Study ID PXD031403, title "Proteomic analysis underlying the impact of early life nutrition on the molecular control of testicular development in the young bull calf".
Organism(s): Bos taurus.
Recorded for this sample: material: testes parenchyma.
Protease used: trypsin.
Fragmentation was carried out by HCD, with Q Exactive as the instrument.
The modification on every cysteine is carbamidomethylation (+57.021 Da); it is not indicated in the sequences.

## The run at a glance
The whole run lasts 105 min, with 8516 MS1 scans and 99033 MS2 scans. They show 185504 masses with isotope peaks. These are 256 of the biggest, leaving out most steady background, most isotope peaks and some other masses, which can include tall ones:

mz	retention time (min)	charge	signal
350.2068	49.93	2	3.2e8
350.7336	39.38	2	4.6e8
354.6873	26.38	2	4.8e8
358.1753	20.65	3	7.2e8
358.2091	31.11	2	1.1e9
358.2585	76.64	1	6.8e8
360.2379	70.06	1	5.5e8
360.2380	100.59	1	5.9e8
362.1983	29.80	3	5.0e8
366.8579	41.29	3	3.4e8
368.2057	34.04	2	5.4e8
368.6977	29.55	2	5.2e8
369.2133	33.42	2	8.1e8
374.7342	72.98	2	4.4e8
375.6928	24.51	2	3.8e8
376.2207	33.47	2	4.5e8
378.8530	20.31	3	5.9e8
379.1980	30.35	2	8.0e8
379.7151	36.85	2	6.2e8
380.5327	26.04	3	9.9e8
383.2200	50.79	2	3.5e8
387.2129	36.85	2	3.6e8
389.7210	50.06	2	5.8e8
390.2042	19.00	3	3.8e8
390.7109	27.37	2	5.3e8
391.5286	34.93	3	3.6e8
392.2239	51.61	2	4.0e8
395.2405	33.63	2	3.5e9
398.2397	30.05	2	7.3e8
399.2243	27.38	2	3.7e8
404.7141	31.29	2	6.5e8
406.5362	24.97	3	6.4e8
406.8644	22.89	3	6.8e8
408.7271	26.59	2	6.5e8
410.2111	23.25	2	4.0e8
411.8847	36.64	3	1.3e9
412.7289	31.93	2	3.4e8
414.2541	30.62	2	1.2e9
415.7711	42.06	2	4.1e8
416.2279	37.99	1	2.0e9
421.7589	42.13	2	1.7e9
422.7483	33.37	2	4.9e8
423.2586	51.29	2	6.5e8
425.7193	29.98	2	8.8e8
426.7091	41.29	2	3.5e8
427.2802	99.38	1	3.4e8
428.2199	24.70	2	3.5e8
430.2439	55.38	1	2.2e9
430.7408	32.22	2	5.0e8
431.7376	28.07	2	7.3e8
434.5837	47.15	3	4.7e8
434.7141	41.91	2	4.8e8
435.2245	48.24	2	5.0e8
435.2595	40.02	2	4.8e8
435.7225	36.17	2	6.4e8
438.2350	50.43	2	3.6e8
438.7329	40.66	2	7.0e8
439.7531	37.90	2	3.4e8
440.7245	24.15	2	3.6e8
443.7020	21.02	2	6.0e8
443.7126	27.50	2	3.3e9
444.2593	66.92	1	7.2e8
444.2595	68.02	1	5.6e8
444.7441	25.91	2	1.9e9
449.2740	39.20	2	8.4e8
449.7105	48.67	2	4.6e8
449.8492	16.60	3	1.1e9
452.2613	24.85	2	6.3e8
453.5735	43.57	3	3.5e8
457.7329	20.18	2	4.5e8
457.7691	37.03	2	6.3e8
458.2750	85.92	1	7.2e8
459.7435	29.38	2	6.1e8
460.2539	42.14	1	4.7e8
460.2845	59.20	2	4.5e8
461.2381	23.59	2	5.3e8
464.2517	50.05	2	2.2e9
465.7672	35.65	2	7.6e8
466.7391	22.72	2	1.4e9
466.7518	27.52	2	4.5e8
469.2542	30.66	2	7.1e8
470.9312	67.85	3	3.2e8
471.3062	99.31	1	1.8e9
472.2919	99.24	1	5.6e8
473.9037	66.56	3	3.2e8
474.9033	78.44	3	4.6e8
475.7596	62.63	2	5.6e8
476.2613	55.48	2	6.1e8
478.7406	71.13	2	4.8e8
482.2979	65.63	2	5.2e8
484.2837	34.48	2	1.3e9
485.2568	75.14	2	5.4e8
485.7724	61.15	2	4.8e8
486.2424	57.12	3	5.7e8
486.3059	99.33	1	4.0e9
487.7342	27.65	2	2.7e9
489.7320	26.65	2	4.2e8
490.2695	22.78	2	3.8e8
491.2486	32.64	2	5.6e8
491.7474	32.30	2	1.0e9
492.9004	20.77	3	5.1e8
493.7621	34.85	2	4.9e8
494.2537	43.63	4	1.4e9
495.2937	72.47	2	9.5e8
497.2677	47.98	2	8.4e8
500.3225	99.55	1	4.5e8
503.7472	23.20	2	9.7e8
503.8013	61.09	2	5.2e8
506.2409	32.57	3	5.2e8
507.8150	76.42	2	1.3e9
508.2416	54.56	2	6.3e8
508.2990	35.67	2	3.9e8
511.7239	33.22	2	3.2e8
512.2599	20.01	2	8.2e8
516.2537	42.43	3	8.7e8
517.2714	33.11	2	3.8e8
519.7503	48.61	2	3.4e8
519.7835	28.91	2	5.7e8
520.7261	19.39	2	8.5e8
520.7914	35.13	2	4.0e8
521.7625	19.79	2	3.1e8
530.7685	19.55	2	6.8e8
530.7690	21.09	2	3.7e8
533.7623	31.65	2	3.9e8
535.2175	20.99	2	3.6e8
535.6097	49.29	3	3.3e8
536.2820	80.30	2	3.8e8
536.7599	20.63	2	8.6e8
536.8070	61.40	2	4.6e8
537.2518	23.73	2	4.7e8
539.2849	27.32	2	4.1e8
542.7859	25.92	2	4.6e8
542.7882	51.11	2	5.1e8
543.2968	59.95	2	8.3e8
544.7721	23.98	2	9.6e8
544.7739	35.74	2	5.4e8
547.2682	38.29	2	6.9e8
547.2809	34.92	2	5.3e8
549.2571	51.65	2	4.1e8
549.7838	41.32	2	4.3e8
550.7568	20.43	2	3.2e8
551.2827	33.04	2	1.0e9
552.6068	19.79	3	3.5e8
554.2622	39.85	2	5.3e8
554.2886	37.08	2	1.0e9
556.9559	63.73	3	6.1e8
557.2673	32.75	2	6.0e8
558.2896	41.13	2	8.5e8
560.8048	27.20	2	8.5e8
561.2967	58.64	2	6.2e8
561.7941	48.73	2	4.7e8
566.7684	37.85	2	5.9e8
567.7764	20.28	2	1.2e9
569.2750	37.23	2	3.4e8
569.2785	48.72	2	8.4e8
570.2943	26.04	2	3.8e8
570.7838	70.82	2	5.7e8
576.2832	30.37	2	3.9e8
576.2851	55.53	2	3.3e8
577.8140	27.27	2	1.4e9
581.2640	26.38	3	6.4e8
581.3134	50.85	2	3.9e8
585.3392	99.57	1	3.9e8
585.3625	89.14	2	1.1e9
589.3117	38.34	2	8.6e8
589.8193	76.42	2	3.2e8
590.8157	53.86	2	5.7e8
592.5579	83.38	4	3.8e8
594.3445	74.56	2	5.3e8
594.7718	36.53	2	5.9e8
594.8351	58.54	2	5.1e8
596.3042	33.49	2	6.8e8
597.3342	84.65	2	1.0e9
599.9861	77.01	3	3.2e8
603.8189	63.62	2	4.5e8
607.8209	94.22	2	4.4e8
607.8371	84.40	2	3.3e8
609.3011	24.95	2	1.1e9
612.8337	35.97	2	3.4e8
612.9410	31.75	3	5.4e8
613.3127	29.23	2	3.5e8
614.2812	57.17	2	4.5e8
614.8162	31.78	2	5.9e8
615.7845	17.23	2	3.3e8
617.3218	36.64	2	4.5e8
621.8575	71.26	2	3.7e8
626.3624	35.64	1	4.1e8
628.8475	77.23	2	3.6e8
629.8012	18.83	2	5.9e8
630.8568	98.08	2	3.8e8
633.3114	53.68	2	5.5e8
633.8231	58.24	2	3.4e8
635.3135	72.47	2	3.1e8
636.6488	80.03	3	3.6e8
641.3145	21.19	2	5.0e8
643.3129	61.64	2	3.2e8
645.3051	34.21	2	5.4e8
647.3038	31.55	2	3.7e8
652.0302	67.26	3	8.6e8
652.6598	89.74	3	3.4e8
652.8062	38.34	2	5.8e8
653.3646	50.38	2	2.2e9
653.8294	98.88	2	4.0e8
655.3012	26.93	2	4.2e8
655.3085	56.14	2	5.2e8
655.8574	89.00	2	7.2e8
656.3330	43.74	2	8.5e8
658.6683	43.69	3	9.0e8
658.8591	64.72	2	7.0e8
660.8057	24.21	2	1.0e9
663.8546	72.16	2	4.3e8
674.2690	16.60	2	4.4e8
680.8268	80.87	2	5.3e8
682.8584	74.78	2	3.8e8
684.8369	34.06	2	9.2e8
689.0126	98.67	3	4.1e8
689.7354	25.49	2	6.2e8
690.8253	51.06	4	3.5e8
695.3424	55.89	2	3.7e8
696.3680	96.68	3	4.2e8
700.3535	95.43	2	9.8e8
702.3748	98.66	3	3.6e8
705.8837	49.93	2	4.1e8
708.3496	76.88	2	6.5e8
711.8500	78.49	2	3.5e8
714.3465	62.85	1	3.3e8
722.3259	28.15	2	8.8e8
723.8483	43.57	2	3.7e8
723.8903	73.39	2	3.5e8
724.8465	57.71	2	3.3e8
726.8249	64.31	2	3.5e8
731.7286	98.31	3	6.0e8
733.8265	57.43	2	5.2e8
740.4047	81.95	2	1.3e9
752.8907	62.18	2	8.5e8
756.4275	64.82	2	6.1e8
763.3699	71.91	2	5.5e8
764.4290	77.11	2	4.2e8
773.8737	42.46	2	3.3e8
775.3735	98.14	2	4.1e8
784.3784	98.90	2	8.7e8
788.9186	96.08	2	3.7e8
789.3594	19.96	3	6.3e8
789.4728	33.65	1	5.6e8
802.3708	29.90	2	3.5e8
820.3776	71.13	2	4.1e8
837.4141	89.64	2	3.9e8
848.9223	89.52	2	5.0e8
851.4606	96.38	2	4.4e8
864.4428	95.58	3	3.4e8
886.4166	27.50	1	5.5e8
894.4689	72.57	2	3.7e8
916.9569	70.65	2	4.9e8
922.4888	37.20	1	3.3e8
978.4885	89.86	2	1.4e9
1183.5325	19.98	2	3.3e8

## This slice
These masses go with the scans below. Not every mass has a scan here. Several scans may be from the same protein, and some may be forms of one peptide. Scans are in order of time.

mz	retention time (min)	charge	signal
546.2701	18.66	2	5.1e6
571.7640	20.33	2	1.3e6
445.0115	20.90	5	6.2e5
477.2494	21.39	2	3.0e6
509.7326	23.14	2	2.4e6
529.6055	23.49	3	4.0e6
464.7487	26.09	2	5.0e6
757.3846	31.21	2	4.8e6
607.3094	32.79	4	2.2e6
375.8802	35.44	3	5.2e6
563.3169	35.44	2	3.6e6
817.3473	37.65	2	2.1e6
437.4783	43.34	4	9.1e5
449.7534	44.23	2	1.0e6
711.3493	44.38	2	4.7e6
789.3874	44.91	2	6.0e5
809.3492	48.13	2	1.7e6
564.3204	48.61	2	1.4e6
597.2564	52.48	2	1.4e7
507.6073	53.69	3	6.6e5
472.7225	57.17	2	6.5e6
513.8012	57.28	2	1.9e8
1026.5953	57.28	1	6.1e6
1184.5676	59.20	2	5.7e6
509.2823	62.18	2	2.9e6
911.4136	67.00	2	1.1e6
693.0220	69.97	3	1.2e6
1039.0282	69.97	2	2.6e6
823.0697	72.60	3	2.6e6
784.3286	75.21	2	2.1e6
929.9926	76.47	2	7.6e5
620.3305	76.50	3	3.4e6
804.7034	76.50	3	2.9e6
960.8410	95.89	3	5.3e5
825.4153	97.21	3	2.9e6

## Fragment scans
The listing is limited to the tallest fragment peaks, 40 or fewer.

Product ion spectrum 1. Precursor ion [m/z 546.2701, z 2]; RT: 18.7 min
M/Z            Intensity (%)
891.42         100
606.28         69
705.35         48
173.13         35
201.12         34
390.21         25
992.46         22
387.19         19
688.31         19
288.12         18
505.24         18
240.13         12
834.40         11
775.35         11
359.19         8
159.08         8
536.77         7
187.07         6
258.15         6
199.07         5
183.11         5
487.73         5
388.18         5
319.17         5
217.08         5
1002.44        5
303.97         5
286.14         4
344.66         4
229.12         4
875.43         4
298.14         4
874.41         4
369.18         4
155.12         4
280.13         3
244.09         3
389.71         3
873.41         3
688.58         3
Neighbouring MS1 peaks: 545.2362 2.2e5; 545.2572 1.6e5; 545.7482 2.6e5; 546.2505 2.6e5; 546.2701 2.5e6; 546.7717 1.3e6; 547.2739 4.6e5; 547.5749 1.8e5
Marked peaks:
y9 891.42
y6 606.28
y7 705.35
a2 173.13
b2 201.12
y4 390.21
y10 992.46
b4 387.19
int TGE 288.12
y5 505.24
b3-H2O 240.13
y8 834.40
a4 359.19
int TG 159.08
int GE 187.07
b3 258.15
int TD-H2O 199.07
b2-H2O 183.11
y10-H2O^2 487.73
y3 319.17
int TD 217.08
int GEV 286.14
int EV 229.12
b4-H2O 369.18
y9-H2O 873.41
Interpretation: VTGEVTDASGR
Probability correct: 99%
Lower-ranked matches: nothing close

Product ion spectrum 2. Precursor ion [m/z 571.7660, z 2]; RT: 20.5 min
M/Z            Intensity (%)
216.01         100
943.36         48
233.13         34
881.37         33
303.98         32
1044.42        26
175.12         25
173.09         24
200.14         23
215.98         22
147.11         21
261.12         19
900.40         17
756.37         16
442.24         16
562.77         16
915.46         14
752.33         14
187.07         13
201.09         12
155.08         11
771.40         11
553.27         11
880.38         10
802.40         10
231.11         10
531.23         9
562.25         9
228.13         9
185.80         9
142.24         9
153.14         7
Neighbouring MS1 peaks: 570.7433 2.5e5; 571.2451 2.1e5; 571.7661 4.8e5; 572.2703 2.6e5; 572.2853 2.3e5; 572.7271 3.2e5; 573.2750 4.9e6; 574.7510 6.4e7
Marked peaks: nothing assigned
Interpretation: no confident match

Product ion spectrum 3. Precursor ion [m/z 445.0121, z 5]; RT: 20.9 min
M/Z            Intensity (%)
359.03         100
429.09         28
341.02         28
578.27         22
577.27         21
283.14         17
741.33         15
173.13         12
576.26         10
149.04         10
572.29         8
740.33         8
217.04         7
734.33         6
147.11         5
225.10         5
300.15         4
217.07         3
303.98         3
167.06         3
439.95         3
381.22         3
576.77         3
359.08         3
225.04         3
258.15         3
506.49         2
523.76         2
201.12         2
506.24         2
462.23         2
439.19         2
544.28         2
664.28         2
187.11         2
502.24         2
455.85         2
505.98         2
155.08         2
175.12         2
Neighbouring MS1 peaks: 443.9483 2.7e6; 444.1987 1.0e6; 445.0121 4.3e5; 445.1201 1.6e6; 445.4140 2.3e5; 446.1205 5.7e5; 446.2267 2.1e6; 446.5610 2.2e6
Marked peaks:
a2 173.13
y11^2 572.29
y5^2 300.15
y10^2 523.76
b2 201.12
y4 462.23
y14^3 502.24
y1 175.12
Interpretation: SLCEQVSHHPPAAAHHAESR
Probability correct: 90%
Lower-ranked matches: nothing close

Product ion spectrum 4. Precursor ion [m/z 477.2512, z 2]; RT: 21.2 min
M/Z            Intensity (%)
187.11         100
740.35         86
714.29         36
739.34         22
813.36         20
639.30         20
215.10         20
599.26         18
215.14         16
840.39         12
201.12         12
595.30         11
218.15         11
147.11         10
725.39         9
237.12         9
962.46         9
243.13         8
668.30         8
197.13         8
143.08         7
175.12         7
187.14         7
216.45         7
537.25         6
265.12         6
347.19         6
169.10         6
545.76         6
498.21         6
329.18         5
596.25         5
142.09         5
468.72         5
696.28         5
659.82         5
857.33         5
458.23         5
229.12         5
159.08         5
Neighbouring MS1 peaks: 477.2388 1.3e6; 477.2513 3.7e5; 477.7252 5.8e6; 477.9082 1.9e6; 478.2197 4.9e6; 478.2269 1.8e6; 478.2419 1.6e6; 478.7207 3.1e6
Marked peaks: nothing assigned
Interpretation: no reliable match

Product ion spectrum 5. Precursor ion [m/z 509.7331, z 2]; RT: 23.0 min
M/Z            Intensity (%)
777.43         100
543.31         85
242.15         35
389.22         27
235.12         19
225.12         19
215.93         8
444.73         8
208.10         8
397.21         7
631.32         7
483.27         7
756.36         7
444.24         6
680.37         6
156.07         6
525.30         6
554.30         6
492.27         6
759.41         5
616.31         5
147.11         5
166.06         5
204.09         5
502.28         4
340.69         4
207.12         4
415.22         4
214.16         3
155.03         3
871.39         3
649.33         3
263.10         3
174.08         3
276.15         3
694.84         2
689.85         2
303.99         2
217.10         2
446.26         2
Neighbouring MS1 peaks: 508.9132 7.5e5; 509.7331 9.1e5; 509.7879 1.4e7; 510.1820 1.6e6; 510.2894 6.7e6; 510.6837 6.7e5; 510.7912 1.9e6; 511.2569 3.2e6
Marked peaks:
y4 483.27
y7 756.36
y5 554.30
y8 871.39
b2 263.10
Interpretation: FDSDAPNPR
Probability correct: 90%
Lower-ranked matches: nothing close

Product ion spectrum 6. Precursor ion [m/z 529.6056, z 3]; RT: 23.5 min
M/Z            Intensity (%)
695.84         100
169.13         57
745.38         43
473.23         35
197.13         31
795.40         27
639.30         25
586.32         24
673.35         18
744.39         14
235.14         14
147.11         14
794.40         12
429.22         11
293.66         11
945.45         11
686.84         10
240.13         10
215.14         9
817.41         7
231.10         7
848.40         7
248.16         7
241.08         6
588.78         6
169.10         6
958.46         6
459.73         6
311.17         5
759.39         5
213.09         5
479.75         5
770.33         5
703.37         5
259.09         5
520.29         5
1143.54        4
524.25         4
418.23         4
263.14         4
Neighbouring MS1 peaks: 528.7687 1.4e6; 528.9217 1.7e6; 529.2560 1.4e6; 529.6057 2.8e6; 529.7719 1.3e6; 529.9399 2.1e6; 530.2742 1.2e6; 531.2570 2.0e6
Marked peaks:
y11^2 695.84
a2 169.13
y12^2 745.38
b2 197.13
y10^2 639.30
y1 147.11
y11-H2O^2 686.84
int LT 215.14
int TE 231.10
y2 248.16
int EE-H2O 241.08
y9^2 588.78
y7^2 459.73
int TE-H2O 213.09
int EE 259.09
y8^2 524.25
Interpretation: PVLTEEERQEQTK
Probability correct: 99%
Lower-ranked matches: nothing close

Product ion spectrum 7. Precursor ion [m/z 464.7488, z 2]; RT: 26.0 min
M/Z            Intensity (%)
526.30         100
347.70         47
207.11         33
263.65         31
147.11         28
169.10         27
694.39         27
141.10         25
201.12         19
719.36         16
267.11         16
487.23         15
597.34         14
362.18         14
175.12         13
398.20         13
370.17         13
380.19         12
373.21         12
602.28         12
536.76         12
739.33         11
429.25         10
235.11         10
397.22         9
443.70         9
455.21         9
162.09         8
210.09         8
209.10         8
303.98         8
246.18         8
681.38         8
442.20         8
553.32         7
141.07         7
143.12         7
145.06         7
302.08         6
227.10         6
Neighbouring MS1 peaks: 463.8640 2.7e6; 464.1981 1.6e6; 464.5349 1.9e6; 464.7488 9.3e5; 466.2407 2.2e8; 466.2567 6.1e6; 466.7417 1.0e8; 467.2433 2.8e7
Marked peaks:
y5 526.30
y7^2 347.70
a2 207.11
y5^2 263.65
y1 147.11
int PA 169.10
y7 694.39
int PA-CO 141.10
y6 597.34
int PPAN 380.19
y4 429.25
b2 235.11
Interpretation: FSPAPPANK
Probability correct: 99%
Lower-ranked matches: nothing close

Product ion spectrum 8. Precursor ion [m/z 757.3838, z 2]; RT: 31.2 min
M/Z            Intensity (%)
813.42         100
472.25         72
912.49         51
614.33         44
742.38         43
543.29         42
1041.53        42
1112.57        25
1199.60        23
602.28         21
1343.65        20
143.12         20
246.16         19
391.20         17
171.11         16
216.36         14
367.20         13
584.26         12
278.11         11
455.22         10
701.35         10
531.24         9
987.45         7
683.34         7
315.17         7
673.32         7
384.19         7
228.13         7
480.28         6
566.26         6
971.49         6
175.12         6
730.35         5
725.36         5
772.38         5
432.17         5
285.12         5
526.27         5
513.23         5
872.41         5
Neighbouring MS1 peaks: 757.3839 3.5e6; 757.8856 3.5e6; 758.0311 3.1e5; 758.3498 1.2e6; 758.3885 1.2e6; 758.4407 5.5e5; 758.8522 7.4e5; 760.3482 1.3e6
Marked peaks:
y8 813.42
y4 472.25
y9 912.49
y6 614.33
y7 742.38
y5 543.29
y10 1041.53
y11 1112.57
y12 1199.60
b7 602.28
y14 1343.65
a2 143.12
y2 246.16
b2 171.11
b7-H2O 584.26
b6-H2O 455.22
b8 701.35
b8-H2O 683.34
b4 315.17
b5-H2O 384.19
b3 228.13
y1 175.12
y7-NH3 725.36
b9 772.38
y5-NH3 526.27
Interpretation: AVGSSAEVAQAAPEAR
Probability correct: 99%
Lower-ranked matches: nothing close

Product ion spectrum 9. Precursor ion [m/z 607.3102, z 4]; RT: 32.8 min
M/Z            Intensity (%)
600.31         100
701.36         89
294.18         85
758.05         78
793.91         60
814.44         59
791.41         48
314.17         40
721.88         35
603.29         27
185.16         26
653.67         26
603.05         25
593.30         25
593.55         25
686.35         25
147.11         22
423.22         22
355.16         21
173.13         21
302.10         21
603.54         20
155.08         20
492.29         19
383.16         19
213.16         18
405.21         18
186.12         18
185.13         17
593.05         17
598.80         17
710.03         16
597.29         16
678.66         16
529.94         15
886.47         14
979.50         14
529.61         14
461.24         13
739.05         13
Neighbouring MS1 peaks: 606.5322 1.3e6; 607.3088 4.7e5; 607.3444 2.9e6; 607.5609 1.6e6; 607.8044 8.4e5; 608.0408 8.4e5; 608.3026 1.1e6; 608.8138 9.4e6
Marked peaks:
y21^3 758.05
y13^2 793.91
parent-NH3^4 603.05
y22^4 M+1 593.30
y22^4 M+2 593.55
y18^3 686.35
y1 147.11
b2 155.08
y22^4 593.05
y19^3 710.03
y13^3 M+1 529.94
y15^2 886.47
y17^2 979.50
y13^3 529.61
y20^3 739.05
Interpretation: GPGSAVGEGKPVLTEEERQEQTK
Probability correct: 90%
Lower-ranked matches: nothing close

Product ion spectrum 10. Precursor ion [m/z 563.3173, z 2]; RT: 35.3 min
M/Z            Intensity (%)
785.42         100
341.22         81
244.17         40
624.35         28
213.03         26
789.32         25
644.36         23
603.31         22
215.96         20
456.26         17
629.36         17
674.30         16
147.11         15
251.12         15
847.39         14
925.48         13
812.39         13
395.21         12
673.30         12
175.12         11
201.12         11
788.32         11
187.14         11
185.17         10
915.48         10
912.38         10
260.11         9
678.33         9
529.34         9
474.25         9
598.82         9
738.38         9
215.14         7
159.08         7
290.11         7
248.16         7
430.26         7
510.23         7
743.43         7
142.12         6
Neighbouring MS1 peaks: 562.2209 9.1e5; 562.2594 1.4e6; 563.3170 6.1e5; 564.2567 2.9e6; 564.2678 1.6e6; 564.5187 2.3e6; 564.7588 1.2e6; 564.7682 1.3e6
Marked peaks:
b7 785.42
y3 341.22
y2 244.17
int LRAD 456.26
y1 147.11
Interpretation: DTLLRADPPK
Probability correct: 90%
Lower-ranked matches: nothing close
Likely also present: DGYDYDGYR, 2+, precursor 562.22. Ions: y1 175.12, y3 395.21, y4 510.23, y5 673.30, y6 788.32

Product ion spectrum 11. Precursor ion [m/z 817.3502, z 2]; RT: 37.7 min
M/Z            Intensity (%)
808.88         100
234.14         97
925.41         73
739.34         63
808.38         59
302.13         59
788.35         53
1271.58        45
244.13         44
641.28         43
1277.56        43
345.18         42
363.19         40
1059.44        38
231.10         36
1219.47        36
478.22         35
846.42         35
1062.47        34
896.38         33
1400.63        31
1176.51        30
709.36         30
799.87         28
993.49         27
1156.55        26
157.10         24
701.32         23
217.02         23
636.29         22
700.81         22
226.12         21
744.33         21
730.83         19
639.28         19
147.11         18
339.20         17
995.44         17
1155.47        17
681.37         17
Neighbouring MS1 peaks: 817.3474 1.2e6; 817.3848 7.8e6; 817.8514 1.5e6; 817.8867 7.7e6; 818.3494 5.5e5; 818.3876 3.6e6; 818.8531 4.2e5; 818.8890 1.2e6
Marked peaks:
b3 302.13
y9 1059.44
b2 231.10
y10 1219.47
y8 896.38
y9-CH4SO 995.44
y10-CH4SO 1155.47
Interpretation: TEALCYTDDTAM(+15.99)AR
Probability correct: 90%
Lower-ranked matches: nothing close

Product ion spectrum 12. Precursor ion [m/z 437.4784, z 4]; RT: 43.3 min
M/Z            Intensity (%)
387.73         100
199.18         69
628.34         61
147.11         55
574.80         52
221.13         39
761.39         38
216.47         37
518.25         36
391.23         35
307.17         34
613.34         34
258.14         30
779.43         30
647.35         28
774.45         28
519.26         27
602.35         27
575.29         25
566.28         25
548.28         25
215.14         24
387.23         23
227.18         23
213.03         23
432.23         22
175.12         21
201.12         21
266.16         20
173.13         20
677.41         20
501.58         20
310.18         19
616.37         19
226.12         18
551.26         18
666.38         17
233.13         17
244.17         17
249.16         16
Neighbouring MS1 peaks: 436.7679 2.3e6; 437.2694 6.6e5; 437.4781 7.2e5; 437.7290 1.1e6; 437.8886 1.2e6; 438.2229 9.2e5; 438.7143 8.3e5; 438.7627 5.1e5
Marked peaks:
y1 147.11
b3 258.14
y5 616.37
y4^2 244.17
Interpretation: GLSDVKM(+15.99)ATDPENIIK
Probability correct: 90%
Lower-ranked matches: nothing close
Likely also present: YLRDVNCPFK, 3+, precursor 437.89. Ions: y3 391.23, y4 551.26, b5 647.35, b6 761.39

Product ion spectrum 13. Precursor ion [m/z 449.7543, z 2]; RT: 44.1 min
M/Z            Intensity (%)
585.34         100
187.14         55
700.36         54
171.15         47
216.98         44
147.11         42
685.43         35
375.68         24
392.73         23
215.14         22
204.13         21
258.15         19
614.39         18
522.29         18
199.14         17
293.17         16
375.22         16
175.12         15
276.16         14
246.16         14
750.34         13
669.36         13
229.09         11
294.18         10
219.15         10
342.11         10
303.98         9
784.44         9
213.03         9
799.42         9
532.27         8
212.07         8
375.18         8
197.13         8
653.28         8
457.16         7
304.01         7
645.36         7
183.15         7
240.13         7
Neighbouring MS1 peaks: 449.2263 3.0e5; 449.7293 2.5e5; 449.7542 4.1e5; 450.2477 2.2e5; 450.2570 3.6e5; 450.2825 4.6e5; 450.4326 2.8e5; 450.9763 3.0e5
Marked peaks:
y5 585.34
y6 700.36
a2 171.15
b2 199.14
y5^2 293.17
y1 175.12
y2 246.16
y7 799.42
Interpretation: VVDPLEAR
Probability correct: 99%
Lower-ranked matches: nothing close

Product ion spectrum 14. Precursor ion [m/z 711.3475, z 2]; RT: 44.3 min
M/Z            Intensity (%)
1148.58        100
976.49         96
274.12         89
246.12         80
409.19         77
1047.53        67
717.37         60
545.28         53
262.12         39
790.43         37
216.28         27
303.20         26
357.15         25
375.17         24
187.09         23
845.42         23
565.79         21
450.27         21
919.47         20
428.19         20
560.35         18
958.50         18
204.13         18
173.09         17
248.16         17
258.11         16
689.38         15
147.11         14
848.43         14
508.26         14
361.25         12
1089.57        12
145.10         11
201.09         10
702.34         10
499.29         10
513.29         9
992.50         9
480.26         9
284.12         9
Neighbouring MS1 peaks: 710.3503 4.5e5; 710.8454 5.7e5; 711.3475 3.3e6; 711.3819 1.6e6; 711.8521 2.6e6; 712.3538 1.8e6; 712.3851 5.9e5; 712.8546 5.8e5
Marked peaks:
y11 1148.58
y9 976.49
b2 274.12
a2 246.12
y10 1047.53
y7 790.43
b3-H2O 357.15
b3 375.17
y11-H2O^2 565.79
y8 919.47
b4-H2O 428.19
int TA 173.09
y2 248.16
int AGE 258.11
y6 689.38
y1 147.11
y3 361.25
int TA-CO 145.10
int EA 201.09
parent-H2O^2 702.34
Interpretation: SWTAGETEAQITK
Probability correct: 70%
Lower-ranked matches: SWTAADTEAQITK (30%)
More than one peptide fits the precursor and some of the fragments.

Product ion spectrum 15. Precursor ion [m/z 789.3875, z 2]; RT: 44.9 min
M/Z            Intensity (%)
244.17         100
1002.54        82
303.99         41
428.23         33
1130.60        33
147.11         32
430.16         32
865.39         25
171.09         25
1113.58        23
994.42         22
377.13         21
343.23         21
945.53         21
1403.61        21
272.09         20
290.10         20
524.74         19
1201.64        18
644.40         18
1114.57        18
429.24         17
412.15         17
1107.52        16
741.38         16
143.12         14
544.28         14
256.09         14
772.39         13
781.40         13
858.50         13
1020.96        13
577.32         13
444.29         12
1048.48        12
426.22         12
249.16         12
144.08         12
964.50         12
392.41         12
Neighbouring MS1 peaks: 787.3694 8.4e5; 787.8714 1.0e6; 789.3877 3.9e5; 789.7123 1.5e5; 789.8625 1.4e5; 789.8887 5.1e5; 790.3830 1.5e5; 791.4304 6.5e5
Marked peaks:
y2 244.17
y10 1002.54
y11 1130.60
y1 147.11
b5-H2O 430.16
y11-NH3 1113.58
b4 377.13
y3 343.23
y9 945.53
b3-H2O 272.09
b3 290.10
y12 1201.64
y6 644.40
y8 858.50
y4 444.29
Interpretation: SSDSAQGSDVSLTVPK
Probability correct: 99%
Lower-ranked matches: nothing close

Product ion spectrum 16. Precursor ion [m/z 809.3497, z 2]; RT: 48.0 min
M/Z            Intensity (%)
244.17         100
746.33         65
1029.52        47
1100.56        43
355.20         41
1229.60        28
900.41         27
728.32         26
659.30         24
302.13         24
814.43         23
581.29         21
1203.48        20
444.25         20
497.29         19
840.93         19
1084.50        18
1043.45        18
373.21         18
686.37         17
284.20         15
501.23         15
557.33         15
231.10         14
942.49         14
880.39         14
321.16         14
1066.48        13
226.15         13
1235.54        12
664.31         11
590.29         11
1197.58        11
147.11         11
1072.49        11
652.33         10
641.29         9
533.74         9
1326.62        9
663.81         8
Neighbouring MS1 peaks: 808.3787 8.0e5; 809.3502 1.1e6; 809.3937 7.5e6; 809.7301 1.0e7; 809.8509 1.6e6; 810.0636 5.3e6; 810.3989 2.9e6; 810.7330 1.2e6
Against scan 11, the neutral mass is about 16.00 Da lighter. Shared peaks include scan 11's b2 and b3. Moved by the same mass: scan 11's y8 to 880.39, y9 to 1043.45, y10 to 1203.48.
Marked peaks:
b3 302.13
y10 1203.48
y9 1043.45
b2 231.10
y8 880.39
y6 664.31
Interpretation: TEALCYTDDTAMAR
Probability correct: 90%
Lower-ranked matches: nothing close
Likely also present: KDEGASASPGPSLEASQQELAEPK, 3+, precursor 809.40. Ions: y1 147.11, y2 244.17, y3 373.21, y4 444.25, b5 501.23, y5 557.33, b7 659.30, y6 686.37, b8 746.33, y7 814.43, b10 900.41, y8 942.49, y9 1029.52, b12 1084.50, y10 1100.56, b13 1197.58, y11 1229.60, b14 1326.62

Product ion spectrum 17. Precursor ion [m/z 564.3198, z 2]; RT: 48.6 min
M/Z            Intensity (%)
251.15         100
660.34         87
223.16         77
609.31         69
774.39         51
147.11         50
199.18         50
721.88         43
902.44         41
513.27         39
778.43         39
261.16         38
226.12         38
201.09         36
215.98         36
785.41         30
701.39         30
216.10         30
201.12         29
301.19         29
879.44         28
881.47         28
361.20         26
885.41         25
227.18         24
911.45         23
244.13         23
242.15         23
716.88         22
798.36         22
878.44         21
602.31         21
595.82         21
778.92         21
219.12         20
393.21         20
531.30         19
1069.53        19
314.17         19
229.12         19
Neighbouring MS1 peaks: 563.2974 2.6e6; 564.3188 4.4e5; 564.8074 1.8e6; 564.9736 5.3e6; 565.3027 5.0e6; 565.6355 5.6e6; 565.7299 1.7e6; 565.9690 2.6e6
Marked peaks:
y1 147.11
b2 201.09
y7 701.39
y3 301.19
y6 602.31
b3 314.17
Interpretation: AELLVTEAPGK
Probability correct: 85%
Lower-ranked matches: nothing close

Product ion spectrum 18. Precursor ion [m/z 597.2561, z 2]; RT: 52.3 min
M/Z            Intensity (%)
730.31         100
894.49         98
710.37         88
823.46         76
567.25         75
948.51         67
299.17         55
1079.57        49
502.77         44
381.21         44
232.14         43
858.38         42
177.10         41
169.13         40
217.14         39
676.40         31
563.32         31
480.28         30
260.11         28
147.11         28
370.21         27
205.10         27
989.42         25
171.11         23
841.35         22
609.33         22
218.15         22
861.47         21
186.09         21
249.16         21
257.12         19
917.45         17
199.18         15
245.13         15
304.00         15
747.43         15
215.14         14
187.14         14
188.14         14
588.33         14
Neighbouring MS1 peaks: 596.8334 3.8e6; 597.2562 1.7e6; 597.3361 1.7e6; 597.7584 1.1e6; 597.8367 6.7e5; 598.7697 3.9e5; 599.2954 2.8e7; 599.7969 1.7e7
Marked peaks:
y6 730.31
y5 567.25
y2 232.14
y7 858.38
a2 177.10
b2 205.10
y8 989.42
y7-NH3 841.35
Interpretation: GFMQYGYDGR
Probability correct: 99%
Lower-ranked matches: nothing close
Likely also present: LGQALTEVYAK, 2+, precursor 596.83. Ions: y1 147.11, b2 171.11, y2 218.15, b3 299.17, b4 370.21, y3 381.21, y4 480.28, y5 609.33, y6 710.37, y7 823.46, y8 894.49, y10 1079.57

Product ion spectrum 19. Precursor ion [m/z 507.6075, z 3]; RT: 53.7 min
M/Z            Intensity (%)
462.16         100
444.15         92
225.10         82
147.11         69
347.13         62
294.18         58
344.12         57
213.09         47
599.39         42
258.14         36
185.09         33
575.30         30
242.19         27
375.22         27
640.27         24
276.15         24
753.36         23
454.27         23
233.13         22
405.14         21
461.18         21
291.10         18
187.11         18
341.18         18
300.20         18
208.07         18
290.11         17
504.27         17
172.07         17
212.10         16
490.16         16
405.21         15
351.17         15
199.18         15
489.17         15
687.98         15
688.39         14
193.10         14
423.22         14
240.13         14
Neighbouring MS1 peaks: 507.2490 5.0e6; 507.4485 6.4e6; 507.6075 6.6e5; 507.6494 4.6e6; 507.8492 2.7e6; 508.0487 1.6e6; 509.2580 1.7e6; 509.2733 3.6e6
Marked peaks: nothing assigned
Interpretation: unknown

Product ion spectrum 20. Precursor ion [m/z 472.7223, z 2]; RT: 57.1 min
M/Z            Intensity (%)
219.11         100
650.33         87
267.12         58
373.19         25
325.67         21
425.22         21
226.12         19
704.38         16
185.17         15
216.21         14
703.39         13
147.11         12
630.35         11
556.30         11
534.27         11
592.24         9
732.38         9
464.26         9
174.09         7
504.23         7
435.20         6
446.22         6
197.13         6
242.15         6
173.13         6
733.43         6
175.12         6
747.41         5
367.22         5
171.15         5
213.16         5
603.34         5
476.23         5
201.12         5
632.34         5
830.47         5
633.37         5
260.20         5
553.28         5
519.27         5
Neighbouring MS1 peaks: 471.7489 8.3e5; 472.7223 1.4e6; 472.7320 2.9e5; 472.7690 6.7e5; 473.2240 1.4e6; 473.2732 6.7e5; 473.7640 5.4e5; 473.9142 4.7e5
Marked peaks:
y5 650.33
a2 267.12
int PQF 373.19
y5^2 325.67
y3 425.22
y1 147.11
int MPQF 504.23
y4 553.28
Interpretation: YMPQFMK
Probability correct: 99%
Lower-ranked matches: nothing close

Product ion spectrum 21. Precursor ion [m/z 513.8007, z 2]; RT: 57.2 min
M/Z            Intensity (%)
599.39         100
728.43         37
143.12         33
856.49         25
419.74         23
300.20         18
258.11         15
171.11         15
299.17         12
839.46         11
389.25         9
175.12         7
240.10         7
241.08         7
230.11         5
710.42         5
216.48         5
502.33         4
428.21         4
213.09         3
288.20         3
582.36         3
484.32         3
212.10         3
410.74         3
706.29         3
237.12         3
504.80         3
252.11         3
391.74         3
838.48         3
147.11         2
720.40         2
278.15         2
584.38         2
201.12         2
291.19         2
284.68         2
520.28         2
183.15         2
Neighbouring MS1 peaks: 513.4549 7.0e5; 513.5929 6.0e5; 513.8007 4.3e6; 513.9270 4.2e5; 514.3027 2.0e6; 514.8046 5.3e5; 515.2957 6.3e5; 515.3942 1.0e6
Marked peaks:
y5 599.39
y6 728.43
a2 143.12
y7 856.49
y7-H2O^2 419.74
y5^2 300.20
int QE 258.11
b2 171.11
b3 299.17
y7-NH3 839.46
y3 389.25
y1 175.12
int QE-H2O 240.10
int QE-CO 230.11
y6-H2O 710.42
y4 502.33
b4 428.21
y2 288.20
y5-NH3 582.36
y4-H2O 484.32
parent-H2O^2 504.80
y7-H2O 838.48
y5-H2O^2 291.19
Interpretation: GLQEPLTLR
Probability correct: 99%
Lower-ranked matches: nothing close

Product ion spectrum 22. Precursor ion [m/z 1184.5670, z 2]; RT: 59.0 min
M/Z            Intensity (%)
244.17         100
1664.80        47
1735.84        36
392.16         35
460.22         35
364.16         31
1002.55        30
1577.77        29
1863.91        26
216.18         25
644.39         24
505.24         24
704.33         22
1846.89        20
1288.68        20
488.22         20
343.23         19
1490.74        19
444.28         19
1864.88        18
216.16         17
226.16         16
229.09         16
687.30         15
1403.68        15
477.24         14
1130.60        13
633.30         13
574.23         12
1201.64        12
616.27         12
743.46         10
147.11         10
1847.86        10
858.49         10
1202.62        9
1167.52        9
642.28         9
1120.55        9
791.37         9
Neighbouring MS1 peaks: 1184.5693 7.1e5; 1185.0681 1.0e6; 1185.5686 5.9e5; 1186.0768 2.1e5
Relative to scan 15, the neutral mass is about 790.36 Da heavier. Recurring here: that scan's y2, y3, y4, y6, y8, y10, y11 and y12.
Marked peaks:
y2 244.17
y17 1664.80
y18 1735.84
b4 392.16
a4 364.16
y10 1002.55
y16 1577.77
y19 1863.91
y6 644.39
b5 505.24
b7 704.33
y19-NH3 1846.89
y13 1288.68
b5-NH3 488.22
y3 343.23
y15 1490.74
y4 444.28
y2-H2O 226.16
b3 229.09
b7-NH3 687.30
y14 1403.68
a5 477.24
y11 1130.60
b6 633.30
y12 1201.64
b6-NH3 616.27
y7 743.46
y1 147.11
y8 858.49
b8 791.37
Interpretation: GGNYIQASSSDSAQGSDVSLTVPK
Probability correct: 99%
Lower-ranked matches: nothing close

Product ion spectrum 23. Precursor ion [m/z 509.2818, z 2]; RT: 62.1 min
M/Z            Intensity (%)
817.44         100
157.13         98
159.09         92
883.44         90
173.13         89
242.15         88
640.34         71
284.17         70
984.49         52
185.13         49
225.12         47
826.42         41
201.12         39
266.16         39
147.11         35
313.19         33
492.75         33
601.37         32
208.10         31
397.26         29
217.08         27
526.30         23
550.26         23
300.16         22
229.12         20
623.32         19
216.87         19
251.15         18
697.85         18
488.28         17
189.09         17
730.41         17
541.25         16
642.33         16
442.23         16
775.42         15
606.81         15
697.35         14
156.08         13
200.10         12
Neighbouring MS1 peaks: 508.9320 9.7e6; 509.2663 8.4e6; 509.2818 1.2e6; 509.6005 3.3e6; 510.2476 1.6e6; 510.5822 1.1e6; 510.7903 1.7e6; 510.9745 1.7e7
Marked peaks:
y7 817.44
a2 173.13
b2 201.12
y5 601.37
y4 488.28
y6 730.41
Interpretation: SLSELEALR
Probability correct: 99%
Lower-ranked matches: nothing close
Likely also present: LQALDTGWNELHK, 3+, precursor 508.93. Ions: y1 147.11, b2 242.15, y2 284.17, b3 313.19, y3 397.26, y4 526.30, y5 640.34, y6 826.42, y7 883.44, y8 984.49

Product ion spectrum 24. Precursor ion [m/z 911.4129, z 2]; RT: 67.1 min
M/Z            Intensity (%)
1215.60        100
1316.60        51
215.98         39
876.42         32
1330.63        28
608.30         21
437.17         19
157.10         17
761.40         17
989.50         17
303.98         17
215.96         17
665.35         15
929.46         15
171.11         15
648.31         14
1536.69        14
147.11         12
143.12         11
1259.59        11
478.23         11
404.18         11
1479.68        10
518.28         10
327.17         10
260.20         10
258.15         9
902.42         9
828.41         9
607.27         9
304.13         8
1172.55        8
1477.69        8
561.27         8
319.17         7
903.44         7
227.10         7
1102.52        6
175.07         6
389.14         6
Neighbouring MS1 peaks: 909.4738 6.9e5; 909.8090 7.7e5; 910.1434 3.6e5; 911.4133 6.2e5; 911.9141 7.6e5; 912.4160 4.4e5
Marked peaks:
y11 1316.60
b2 157.10
y5 665.35
y7 929.46
y13 1536.69
y1 147.11
y10 1259.59
y12 1479.68
y4 518.28
y2 260.20
a3 258.15
parent-H2O^2 902.42
y6 828.41
y9 1172.55
Interpretation: GVEGYGSDQTYFEEIK
Probability correct: 99%
Lower-ranked matches: nothing close
Likely also present: AVSSFDPEIDLSNQSGR, 2+, precursor 911.43. Ions: b2 171.11, y3 319.17, y5 561.27, b6 607.27, y6 648.31, y8 876.42, y9 989.50, y11 1215.60, y12 1330.63, y13 1477.69

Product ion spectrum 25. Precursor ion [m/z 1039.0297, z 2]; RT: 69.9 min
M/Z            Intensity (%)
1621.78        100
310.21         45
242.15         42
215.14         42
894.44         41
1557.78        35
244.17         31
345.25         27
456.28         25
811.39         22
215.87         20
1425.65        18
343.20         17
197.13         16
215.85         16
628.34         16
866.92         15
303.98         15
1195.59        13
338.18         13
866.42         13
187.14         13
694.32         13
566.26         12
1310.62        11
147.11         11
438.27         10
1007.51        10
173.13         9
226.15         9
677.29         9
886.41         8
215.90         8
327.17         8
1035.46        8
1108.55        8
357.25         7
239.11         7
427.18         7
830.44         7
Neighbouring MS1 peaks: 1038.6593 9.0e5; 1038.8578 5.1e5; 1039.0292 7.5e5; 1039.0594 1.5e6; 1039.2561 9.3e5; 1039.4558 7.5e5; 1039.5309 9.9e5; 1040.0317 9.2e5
Marked peaks:
y15 1621.78
b3-H2O 310.21
int LQ 242.15
b2 215.14
y8 894.44
y15-CH4SO 1557.78
b4 456.28
y15^2 811.39
y13 1425.65
int TLQ 343.20
b2-H2O 197.13
y16-NH3^2 866.92
y11 1195.59
y16-H2O^2 866.42
a2 187.14
y6 694.32
y5 566.26
y12 1310.62
y1 147.11
b4-H2O 438.27
y9 1007.51
y6-NH3 677.29
y10 1108.55
int PVDN(+0.98) 427.18
y8-CH4SO 830.44
Interpretation: LTLQPVDN(+0.98)STISLQM(+15.99)GTNK
Probability correct: 99%
Lower-ranked matches: nothing close

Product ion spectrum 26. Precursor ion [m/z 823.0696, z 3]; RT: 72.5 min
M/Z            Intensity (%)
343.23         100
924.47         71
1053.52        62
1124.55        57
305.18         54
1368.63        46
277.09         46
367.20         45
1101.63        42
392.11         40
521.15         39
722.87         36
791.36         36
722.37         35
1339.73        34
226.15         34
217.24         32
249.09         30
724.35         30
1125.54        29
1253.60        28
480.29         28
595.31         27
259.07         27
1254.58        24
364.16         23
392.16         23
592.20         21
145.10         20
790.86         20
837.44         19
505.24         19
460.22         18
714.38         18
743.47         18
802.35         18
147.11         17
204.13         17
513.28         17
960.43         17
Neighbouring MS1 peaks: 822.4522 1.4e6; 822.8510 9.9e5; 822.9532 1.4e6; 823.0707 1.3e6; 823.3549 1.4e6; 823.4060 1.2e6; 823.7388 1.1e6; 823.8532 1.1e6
Against scan 22, the neutral mass is about 99.07 Da heavier. Shared peaks include scan 22's b4 and b5. Shifted by that mass: that scan's y2 to 343.23 (y3 here), y6 to 743.47 (y7 here), y10 to 1101.63 (y11 here).
Marked peaks:
y3 343.23
y11 1101.63
a4 364.16
b4 392.16
b5 505.24
y7 743.47
Interpretation: GGNYIQASSSDSAQGSDVSLTVPKV
Probability correct: 90%
Lower-ranked matches: nothing close

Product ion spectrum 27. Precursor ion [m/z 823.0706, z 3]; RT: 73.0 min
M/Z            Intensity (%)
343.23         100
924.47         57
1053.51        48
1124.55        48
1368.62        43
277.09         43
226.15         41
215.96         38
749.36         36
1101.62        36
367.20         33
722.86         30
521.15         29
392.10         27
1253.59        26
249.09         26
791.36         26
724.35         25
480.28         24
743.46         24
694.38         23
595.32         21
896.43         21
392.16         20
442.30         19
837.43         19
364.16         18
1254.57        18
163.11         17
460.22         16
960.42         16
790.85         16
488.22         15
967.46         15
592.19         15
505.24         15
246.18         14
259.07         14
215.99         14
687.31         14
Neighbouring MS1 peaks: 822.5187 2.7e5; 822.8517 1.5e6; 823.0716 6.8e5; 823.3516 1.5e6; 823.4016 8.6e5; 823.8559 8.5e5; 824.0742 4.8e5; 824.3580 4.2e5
The same precursor as scan 26. Recurring here: that scan's b4, b5, y3, y7 and y11.
Marked peaks:
y3 343.23
y11 1101.62
b8 791.36
y7 743.46
y14^2 694.38
b4 392.16
y4 442.30
a4 364.16
b5-NH3 488.22
b5 505.24
y2 246.18
b7-NH3 687.31
Interpretation: GGNYIQASSSDSAQGSDVSLTVPKV
Probability correct: 90%
Lower-ranked matches: nothing close

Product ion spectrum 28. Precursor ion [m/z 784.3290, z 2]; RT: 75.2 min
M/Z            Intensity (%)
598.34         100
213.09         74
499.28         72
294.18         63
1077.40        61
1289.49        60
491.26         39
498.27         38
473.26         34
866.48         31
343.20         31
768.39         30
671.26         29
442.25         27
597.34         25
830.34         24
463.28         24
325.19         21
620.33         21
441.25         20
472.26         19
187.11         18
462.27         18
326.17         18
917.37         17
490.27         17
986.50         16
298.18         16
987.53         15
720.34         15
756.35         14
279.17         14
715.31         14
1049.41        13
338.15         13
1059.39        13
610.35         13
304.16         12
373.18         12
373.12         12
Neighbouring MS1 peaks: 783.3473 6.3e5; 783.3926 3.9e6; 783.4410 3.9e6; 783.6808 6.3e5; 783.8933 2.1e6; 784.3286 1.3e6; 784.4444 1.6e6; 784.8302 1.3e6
Marked peaks:
b8 1077.40
b10 1289.49
b6 830.34
b7 917.37
y2 279.17
b5 715.31
a8 1049.41
b8-H2O 1059.39
Interpretation: ERQDWDSCPDIF
Probability correct: 90%
Lower-ranked matches: nothing close

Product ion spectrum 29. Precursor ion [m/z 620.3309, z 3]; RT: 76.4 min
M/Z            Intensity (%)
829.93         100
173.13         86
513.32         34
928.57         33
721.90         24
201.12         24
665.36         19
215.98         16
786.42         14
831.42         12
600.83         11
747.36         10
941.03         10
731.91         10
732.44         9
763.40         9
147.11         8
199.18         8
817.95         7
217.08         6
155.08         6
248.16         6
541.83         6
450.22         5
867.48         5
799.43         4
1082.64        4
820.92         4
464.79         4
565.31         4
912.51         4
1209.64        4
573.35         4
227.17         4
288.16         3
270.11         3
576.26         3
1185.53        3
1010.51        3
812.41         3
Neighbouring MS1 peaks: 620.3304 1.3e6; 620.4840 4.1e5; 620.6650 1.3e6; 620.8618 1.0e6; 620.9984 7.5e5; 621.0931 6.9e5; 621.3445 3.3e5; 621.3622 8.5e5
Marked peaks:
y15^2 829.93
a2 173.13
y13^2 721.90
b2 201.12
y12^2 665.36
y14^2 786.42
y11^2 600.83
y7 747.36
y1 147.11
int SE 217.08
y4 450.22
y15-H2O^2 820.92
y10^2 565.31
b3 288.16
Interpretation: SLSELEALRLPAESSEK
Probability correct: 99%
Lower-ranked matches: nothing close

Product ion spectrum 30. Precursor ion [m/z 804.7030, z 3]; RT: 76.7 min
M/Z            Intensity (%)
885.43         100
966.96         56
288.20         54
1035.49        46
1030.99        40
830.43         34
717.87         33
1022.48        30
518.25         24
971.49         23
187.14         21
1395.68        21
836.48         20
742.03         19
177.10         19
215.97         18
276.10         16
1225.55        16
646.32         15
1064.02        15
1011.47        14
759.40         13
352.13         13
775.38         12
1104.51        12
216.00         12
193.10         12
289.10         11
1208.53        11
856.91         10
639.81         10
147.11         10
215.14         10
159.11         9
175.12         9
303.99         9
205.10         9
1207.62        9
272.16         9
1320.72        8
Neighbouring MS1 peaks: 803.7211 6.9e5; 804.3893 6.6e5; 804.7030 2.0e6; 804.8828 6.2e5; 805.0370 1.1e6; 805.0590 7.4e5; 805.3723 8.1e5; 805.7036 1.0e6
Marked peaks:
y15^2 885.43
y16^2 966.96
y2 288.20
y17^2 1030.99
y7 830.43
y12^2 717.87
y17-NH3^2 1022.48
a2 177.10
int M(+15.99)Q 276.10
y5 646.32
y6 759.40
b3 352.13
y13^2 775.38
y18^2 1104.51
y14^2 856.91
y1 175.12
b2 205.10
Interpretation: GFM(+15.99)QYGYDGRDYLALNEDLR
Probability correct: 50%
Lower-ranked matches: GFM(+15.99)QYGYDGRDYIALNEDLR (50%)
I/L variants: identical fragment masses.

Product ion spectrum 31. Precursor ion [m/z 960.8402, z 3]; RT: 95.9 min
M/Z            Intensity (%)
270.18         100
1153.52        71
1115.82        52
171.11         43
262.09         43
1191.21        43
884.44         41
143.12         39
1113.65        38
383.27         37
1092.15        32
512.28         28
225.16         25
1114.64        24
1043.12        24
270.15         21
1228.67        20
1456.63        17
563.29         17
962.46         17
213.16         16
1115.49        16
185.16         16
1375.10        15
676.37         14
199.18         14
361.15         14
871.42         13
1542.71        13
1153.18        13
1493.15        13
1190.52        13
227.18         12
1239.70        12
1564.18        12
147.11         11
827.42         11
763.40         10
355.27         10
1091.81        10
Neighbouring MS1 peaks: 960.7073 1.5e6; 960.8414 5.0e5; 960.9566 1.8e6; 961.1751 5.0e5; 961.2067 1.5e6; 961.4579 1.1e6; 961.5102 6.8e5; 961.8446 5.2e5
Marked peaks:
b16^2 884.44
y10 1113.65
y11 1228.67
y5 563.29
y6 676.37
Interpretation: LYVELHRGEELGGAQDPVQLLSGFPR
Probability correct: 60%
Lower-ranked matches: nothing close

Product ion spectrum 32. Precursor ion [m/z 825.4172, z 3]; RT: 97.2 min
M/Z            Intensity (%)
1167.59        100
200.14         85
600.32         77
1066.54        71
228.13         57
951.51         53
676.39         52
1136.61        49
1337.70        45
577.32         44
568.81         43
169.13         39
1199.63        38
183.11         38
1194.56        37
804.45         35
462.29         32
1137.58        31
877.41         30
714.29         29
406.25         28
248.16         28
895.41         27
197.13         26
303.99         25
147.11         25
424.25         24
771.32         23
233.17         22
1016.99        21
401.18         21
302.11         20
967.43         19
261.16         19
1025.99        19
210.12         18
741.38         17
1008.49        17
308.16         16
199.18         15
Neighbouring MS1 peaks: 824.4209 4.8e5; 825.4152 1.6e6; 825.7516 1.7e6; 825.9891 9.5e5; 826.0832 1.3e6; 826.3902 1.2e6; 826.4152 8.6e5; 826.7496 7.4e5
Marked peaks:
y10 1167.59
a2 200.14
y9 1066.54
b2 228.13
y8 951.51
y6 676.39
y12 1337.70
y5 577.32
int VP-CO 169.13
b12 1194.56
y7 804.45
y4 462.29
b9-H2O 877.41
b4-H2O 406.25
y2 248.16
b9 895.41
int VP 197.13
y1 147.11
b4 424.25
y19-H2O^2 1016.99
y19^2 1025.99
b2-H2O 210.12
b10 1008.49
b3-NH3 308.16
Interpretation: QVPVPDDGSLEGLTDFQVDTLTK
Probability correct: 99%
Lower-ranked matches: nothing close

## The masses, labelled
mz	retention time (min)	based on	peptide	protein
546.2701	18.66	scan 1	VTGEVTDASGR	OSBP
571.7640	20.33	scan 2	unassigned	-
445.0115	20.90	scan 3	SLCEQVSHHPPAAAHHAESR	OSBP
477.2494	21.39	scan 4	unassigned	-
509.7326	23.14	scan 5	FDSDAPNPR	BOLA class I histocompatibility antigen, alpha chain BL3-6 (P13752)
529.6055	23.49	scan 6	PVLTEEERQEQTK	UBXN1
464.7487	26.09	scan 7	FSPAPPANK	PUDP
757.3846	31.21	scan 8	AVGSSAEVAQAAPEAR	PNMA6E
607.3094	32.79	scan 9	GPGSAVGEGKPVLTEEERQEQTK	UBXN1
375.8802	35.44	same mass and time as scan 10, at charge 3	DTLLRADPPK	BOLA class I histocompatibility antigen, alpha chain BL3-6 (P13752)
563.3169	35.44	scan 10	DTLLRADPPK	BOLA class I histocompatibility antigen, alpha chain BL3-6 (P13752)
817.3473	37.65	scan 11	TEALCYTDDTAM(+15.99)AR	ADPRS
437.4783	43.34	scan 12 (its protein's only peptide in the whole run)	GLSDVKM(+15.99)ATDPENIIK	SYP (rests on one peptide)
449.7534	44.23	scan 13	VVDPLEAR	MFN1
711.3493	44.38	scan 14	SWTAGETEAQITK (uncertain)	BOLA class I histocompatibility antigen, alpha chain BL3-6 (P13752), if the peptide is right
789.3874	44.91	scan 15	SSDSAQGSDVSLTVPK	BOLA class I histocompatibility antigen, alpha chain BL3-6 (P13752)
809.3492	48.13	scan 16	TEALCYTDDTAMAR	ADPRS
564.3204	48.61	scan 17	AELLVTEAPGK	HSPG2
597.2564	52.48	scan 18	GFMQYGYDGR	BOLA class I histocompatibility antigen, alpha chain BL3-6 (P13752)
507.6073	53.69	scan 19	unassigned	-
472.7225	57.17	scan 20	YMPQFMK	REXO2
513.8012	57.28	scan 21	GLQEPLTLR	BOLA class I histocompatibility antigen, alpha chain BL3-6 (P13752)
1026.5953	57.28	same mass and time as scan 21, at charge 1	GLQEPLTLR	BOLA class I histocompatibility antigen, alpha chain BL3-6 (P13752)
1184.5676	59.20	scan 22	GGNYIQASSSDSAQGSDVSLTVPK	BOLA class I histocompatibility antigen, alpha chain BL3-6 (P13752)
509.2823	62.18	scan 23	SLSELEALR	OSBP
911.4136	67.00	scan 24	GVEGYGSDQTYFEEIK	SUPT6H
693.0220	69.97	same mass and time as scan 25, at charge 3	LTLQPVDN(+0.98)STISLQM(+15.99)GTNK	CNN3
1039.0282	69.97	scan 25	LTLQPVDN(+0.98)STISLQM(+15.99)GTNK	CNN3
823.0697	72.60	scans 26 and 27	GGNYIQASSSDSAQGSDVSLTVPKV	BOLA class I histocompatibility antigen, alpha chain BL3-6 (P13752)
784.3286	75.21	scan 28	ERQDWDSCPDIF	OSBP
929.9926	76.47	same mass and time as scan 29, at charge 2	SLSELEALRLPAESSEK	OSBP
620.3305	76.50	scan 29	SLSELEALRLPAESSEK	OSBP
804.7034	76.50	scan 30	GFM(+15.99)QYGYDGRDYLALNEDLR (I or L uncertain)	BOLA class I histocompatibility antigen, alpha chain BL3-6 (P13752)
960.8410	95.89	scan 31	LYVELHRGEELGGAQDPVQLLSGFPR (uncertain)	UBXN1, if the peptide is right
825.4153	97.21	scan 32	QVPVPDDGSLEGLTDFQVDTLTK	TAPBPL

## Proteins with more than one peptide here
- Scans 1, 3, 23, 28 and 29: 5 peptides of Oxysterol-binding protein (OSBP, E1BPW1). These scans cover residues 240-256, 516-535, 628-638 and 797-808 of its 808 residues.
- Scans 5, 10, 15, 18, 21, 22, 26, 27 and 30: 8 peptides of BOLA class I histocompatibility antigen, alpha chain BL3-6 (P13752). These scans cover residues 57-65, 133-152, 198-207, 286-294 and 336-360 of its 360 residues. Scan 14 may belong here too.
- Scans 6 and 9: 2 peptides of UBX domain-containing protein 1 (UBXN1, Q32KW2). These scans cover residues 74-96 of its 297 residues. Scan 31 may belong here too.